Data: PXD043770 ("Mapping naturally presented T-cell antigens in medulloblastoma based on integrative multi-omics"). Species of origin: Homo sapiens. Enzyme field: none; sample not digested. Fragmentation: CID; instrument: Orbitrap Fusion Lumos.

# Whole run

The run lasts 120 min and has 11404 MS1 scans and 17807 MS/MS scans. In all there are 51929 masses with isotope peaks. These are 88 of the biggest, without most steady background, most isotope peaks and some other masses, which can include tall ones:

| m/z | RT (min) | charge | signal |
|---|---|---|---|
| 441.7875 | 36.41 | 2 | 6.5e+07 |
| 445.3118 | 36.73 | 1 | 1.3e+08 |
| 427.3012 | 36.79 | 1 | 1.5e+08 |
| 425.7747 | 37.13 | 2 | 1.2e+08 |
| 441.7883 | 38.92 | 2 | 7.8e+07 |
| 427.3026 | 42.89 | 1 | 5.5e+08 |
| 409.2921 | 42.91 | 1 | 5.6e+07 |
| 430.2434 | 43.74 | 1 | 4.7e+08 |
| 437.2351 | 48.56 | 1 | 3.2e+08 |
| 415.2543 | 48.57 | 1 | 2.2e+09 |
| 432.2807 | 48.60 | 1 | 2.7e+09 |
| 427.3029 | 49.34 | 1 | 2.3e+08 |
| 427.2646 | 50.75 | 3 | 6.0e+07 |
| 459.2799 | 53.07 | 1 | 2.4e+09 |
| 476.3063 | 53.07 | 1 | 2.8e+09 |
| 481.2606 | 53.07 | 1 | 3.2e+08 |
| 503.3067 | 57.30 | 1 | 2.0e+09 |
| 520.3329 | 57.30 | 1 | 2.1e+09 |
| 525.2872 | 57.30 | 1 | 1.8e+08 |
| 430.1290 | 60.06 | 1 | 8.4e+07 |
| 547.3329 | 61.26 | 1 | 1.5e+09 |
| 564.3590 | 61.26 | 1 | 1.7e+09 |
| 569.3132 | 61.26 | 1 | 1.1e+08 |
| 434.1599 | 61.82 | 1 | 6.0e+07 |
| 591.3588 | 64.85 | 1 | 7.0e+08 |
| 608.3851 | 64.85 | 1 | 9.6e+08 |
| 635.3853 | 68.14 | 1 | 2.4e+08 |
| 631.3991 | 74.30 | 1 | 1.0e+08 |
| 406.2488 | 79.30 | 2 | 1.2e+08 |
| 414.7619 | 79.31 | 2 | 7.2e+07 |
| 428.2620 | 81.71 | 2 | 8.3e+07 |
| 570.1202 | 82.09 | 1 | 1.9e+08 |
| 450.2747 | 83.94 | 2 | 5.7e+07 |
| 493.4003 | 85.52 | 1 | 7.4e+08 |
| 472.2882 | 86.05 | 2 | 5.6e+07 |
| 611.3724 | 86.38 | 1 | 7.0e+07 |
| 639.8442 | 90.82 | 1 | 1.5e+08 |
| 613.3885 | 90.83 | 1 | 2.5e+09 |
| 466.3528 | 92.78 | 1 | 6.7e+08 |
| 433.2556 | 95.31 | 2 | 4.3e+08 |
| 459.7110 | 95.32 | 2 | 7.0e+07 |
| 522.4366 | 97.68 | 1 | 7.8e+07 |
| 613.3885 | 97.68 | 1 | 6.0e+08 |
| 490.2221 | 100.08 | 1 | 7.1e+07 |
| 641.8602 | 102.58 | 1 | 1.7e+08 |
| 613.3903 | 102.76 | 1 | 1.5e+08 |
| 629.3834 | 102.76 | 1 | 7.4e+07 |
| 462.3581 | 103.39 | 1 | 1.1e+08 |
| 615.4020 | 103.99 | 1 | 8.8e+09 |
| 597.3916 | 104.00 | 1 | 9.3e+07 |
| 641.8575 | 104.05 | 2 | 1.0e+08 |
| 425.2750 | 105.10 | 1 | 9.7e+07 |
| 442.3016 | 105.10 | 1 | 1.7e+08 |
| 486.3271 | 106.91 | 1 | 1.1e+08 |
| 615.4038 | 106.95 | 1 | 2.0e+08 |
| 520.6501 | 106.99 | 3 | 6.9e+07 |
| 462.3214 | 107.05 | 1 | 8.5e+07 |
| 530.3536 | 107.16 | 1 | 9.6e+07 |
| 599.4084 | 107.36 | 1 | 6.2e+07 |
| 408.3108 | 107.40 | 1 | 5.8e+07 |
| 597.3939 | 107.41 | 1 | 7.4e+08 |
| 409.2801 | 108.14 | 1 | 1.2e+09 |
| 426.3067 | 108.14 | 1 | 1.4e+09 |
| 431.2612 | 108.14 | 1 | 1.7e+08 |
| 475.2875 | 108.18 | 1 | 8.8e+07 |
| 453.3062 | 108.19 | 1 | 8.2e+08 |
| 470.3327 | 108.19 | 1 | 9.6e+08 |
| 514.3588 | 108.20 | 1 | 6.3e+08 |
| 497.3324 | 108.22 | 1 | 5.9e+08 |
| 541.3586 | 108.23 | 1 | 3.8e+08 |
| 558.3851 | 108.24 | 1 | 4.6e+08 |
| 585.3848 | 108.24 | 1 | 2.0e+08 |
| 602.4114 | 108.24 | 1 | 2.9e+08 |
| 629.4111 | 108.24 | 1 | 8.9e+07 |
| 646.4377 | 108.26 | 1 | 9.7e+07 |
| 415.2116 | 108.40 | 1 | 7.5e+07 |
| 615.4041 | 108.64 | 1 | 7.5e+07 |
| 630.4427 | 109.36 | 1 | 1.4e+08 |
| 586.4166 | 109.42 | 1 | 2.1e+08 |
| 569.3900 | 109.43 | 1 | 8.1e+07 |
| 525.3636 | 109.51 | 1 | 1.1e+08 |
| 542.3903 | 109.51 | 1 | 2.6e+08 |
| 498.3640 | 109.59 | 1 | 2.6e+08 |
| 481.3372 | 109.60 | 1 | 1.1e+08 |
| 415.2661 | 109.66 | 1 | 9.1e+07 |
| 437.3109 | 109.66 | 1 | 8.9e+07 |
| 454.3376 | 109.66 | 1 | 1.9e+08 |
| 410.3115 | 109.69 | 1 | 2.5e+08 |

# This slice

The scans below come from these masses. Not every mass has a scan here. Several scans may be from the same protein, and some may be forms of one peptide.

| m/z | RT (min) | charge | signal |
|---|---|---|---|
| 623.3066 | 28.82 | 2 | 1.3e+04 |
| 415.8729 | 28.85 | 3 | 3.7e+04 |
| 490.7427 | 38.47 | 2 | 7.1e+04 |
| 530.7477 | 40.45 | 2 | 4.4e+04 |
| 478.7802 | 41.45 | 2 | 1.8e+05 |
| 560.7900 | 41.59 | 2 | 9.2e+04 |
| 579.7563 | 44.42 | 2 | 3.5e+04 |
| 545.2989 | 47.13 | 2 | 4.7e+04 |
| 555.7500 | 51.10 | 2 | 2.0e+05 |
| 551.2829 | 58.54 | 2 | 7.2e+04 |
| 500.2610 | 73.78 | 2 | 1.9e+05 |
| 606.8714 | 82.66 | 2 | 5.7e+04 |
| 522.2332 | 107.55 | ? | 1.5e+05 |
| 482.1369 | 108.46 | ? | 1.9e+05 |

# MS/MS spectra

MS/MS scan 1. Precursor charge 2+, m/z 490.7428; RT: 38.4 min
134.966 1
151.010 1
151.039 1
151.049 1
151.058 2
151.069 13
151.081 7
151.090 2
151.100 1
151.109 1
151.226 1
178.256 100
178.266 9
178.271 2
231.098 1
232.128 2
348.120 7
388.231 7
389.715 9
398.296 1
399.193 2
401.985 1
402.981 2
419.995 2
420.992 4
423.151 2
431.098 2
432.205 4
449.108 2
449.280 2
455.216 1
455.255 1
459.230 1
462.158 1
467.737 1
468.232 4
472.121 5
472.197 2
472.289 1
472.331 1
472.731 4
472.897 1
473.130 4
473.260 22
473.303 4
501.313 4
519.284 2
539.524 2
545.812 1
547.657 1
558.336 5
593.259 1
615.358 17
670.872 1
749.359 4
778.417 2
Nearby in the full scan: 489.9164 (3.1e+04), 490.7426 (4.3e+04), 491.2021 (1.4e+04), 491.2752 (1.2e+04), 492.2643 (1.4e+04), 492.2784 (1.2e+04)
First choice: DSYGGLRNV
Confidence: near certain
Not ruled out: nothing close
Assigned peaks:
232.128,y2
348.120,b3-H2O
388.231,y3
389.715,y7++
423.151,b4
432.205,b8++
462.158,b5-H2O
501.313,y4
558.336,y5
593.259,b6
615.358,y6
749.359,b7
778.417,y7

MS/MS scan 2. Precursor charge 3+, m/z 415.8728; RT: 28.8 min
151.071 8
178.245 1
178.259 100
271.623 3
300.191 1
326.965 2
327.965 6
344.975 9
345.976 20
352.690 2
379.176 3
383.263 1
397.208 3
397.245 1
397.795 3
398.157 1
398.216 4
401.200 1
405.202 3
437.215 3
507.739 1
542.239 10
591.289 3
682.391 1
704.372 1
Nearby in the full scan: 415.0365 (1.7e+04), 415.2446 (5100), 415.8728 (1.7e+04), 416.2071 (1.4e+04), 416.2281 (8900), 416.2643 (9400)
First choice: HTPTPGIYM(+15.99)GR
Confidence: very likely
Not ruled out: nothing close
Assigned peaks:
271.623,y4++
352.690,b7++
379.176,y3
405.202,y7++
437.215,b4
507.739,b9++
542.239,y4
591.289,b6
704.372,b7

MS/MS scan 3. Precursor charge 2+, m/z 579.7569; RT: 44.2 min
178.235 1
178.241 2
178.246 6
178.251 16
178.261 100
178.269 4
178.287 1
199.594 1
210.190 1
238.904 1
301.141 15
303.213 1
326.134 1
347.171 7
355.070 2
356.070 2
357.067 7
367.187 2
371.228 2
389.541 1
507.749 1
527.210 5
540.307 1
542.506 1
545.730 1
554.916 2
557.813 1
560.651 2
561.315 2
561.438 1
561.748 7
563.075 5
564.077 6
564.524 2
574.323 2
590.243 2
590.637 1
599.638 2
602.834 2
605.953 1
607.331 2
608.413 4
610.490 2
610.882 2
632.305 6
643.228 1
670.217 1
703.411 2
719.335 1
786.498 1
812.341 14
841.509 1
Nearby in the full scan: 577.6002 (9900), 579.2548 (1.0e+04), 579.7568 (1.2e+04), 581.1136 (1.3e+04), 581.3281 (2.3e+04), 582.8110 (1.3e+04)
First choice: AQFPSTSGGSGY
Confidence: very likely
Not ruled out: nothing close
Assigned peaks:
326.134,y3
347.171,b3
527.210,y6
632.305,b6
719.335,b7
812.341,y9

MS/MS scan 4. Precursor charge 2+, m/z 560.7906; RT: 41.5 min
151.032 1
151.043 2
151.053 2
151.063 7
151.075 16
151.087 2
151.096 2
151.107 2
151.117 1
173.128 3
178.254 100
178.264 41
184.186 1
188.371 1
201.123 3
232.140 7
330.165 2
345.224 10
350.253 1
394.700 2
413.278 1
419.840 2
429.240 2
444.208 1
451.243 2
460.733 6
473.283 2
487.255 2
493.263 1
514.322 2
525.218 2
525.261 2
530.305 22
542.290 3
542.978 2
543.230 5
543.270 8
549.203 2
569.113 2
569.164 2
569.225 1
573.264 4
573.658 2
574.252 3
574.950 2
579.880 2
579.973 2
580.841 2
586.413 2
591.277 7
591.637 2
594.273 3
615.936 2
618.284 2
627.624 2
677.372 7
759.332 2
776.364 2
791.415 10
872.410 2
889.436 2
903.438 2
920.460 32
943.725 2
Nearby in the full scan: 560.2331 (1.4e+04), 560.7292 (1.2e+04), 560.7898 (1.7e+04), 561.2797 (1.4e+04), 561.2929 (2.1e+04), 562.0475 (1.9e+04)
First choice: TVENFGQLGR
Confidence: near certain
Not ruled out: nothing close
Assigned peaks:
173.128,a2
201.123,b2
232.140,y2
330.165,b3
345.224,y3
444.208,b4
460.733,y8++
473.283,y4
530.305,y5
573.264,b5-H2O
574.252,b5-NH3
591.277,b5
677.372,y6
759.332,b7-NH3
776.364,b7
791.415,y7
872.410,b8-NH3
889.436,b8
903.438,y8-NH3
920.460,y8

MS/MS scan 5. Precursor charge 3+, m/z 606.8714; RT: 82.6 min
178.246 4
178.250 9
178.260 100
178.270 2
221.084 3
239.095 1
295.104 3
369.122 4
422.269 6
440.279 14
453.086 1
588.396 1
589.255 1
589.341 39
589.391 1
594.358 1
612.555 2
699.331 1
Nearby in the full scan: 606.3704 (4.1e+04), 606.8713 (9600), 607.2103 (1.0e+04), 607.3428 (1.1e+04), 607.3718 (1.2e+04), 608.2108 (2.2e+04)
First choice: no peptide assigned

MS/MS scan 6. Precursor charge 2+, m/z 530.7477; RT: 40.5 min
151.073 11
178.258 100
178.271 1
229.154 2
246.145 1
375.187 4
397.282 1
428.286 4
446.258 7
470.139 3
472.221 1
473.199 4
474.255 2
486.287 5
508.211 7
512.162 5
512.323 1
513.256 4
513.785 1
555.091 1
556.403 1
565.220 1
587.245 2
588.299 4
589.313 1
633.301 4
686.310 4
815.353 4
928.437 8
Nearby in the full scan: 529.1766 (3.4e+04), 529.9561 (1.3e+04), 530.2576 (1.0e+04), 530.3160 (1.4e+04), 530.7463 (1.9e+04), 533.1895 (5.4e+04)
First choice: NSGDVNVEIN
Confidence: near certain
Not ruled out: nothing close
Assigned peaks:
246.145,y2
375.187,y3
473.199,b5
474.255,y4
587.245,b6
588.299,y5
686.310,b7
815.353,b8
928.437,b9

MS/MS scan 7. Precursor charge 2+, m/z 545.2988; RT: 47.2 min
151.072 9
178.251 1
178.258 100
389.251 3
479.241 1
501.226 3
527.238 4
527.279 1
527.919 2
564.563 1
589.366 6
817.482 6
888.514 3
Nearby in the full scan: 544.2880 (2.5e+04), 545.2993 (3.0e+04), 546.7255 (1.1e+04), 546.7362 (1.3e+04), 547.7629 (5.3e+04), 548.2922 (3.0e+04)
First choice: NSADISITLR
Confidence: very likely
Not ruled out: nothing close
Assigned peaks:
389.251,y3
501.226,b5
589.366,y5
817.482,y7
888.514,y8

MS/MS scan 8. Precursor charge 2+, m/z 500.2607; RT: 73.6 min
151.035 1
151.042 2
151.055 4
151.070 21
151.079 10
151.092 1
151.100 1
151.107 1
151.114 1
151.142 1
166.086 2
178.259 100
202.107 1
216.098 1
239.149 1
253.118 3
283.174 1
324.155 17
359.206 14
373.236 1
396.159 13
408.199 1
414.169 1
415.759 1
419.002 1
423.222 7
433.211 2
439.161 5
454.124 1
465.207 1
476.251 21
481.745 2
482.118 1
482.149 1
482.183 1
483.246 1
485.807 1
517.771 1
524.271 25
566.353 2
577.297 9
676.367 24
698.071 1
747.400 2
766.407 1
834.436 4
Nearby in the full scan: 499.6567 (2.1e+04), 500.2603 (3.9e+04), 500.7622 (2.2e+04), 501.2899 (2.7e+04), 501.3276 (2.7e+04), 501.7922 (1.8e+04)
First choice: SQFITVASF
Confidence: near certain
Not ruled out: nothing close
Assigned peaks:
166.086,y1
216.098,b2
253.118,y2
324.155,y3
423.222,y4
476.251,b4
524.271,y5
577.297,b5
676.367,b6
747.400,b7
766.407,y7-H2O
834.436,b8

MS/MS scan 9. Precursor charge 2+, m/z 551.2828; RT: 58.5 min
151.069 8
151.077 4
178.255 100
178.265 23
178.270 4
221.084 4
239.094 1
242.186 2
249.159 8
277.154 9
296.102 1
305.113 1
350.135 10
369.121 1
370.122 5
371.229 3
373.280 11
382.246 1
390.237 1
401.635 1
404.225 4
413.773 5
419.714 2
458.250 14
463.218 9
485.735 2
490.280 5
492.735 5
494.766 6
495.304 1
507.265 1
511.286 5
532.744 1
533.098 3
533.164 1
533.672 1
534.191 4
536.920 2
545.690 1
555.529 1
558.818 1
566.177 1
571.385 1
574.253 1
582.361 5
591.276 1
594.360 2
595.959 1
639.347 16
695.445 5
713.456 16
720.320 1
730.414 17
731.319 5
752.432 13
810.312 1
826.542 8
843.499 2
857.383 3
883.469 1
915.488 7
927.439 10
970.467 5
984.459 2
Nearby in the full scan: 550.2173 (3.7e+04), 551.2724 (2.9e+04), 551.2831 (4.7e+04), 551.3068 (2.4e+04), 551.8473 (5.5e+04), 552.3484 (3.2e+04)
First choice: DAYIQEHLL
Confidence: near certain
Not ruled out: nothing close
Assigned peaks:
350.135,b3
382.246,y3
458.250,y7++
463.218,b4
485.735,b8++
511.286,y4
574.253,b5-NH3
591.276,b5
639.347,y5
720.320,b6
752.432,y6
857.383,b7
915.488,y7
970.467,b8

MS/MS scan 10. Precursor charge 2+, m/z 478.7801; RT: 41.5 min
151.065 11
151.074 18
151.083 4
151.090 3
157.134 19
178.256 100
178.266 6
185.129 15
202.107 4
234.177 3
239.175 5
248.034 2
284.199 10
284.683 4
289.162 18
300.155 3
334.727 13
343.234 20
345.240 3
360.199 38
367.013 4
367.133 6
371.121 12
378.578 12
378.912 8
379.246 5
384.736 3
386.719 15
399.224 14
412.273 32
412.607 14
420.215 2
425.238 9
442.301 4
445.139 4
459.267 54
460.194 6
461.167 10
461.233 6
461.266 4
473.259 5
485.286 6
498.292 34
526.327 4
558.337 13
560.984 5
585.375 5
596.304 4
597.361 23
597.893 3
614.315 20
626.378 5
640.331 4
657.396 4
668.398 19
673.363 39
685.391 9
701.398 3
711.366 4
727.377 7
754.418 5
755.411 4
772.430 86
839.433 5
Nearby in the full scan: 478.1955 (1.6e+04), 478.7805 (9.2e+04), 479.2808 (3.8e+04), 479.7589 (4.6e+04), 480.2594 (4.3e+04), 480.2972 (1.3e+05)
First choice: AIVDVVANR
Confidence: near certain
Not ruled out: nothing close
Assigned peaks:
157.134,a2
185.129,b2
284.199,b3
289.162,y2
360.199,y3
386.719,y7++
399.224,b4
459.267,y4
498.292,b5
558.337,y5
597.361,b6
668.398,b7
673.363,y6
754.418,y7-H2O
755.411,y7-NH3
772.430,y7

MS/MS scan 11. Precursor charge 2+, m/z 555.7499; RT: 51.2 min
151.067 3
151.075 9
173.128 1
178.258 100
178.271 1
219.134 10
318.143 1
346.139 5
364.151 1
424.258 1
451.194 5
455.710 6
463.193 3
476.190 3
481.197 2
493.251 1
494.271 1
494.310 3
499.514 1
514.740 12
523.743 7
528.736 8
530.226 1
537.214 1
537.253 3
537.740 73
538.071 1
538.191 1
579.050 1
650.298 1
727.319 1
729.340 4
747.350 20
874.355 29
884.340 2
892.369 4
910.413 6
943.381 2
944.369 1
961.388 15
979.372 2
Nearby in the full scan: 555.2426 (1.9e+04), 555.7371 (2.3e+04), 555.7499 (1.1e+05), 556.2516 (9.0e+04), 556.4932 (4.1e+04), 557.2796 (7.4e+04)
First choice: EAYPHFM(+15.99)SI
Confidence: near certain
Not ruled out: nothing close
Assigned peaks:
219.134,y2
346.139,b3-H2O
364.151,b3
455.710,y7++
481.197,b8-H2O++
650.298,y5
727.319,b6-H2O
729.340,y6-H2O
747.350,y6
874.355,b7-H2O
892.369,b7
910.413,y7
961.388,b8-H2O

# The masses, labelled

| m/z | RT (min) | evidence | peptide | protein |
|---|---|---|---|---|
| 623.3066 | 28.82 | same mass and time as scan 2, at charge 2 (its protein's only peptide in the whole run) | HTPTPGIYM(+15.99)GR | TRA2A (or a close relative) (rests on one peptide) |
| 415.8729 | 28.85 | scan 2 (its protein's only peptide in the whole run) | HTPTPGIYM(+15.99)GR | TRA2A (or a close relative) (rests on one peptide) |
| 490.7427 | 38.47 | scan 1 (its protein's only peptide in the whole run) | DSYGGLRNV | USP28 (rests on one peptide) |
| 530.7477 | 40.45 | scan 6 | NSGDVNVEIN | KRT9 (or a close relative), a contaminant |
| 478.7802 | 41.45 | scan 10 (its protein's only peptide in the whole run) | AIVDVVANR | ANXA7 (rests on one peptide) |
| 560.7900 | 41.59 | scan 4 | TVENFGQLGR | URB1 |
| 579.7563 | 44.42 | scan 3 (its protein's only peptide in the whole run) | AQFPSTSGGSGY | ZCCHC12 (rests on one peptide) |
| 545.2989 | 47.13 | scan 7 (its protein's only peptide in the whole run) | NSADISITLR | SMC6 (rests on one peptide) |
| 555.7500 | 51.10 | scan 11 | EAYPHFM(+15.99)SI | DAAM1 |
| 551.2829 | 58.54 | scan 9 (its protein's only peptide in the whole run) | DAYIQEHLL | IVNS1ABP (rests on one peptide) |
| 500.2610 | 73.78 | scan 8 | SQFITVASF | DAAM1 |
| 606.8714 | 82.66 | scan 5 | unassigned | - |
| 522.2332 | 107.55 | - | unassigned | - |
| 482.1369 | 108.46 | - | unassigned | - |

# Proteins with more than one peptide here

- Scans 8 and 11: 2 peptides of Disheveled-associated activator of morphogenesis 1 (DAAM1, Q9Y4D1). These scans cover residues 375-383 and 929-937 of its 1078 residues.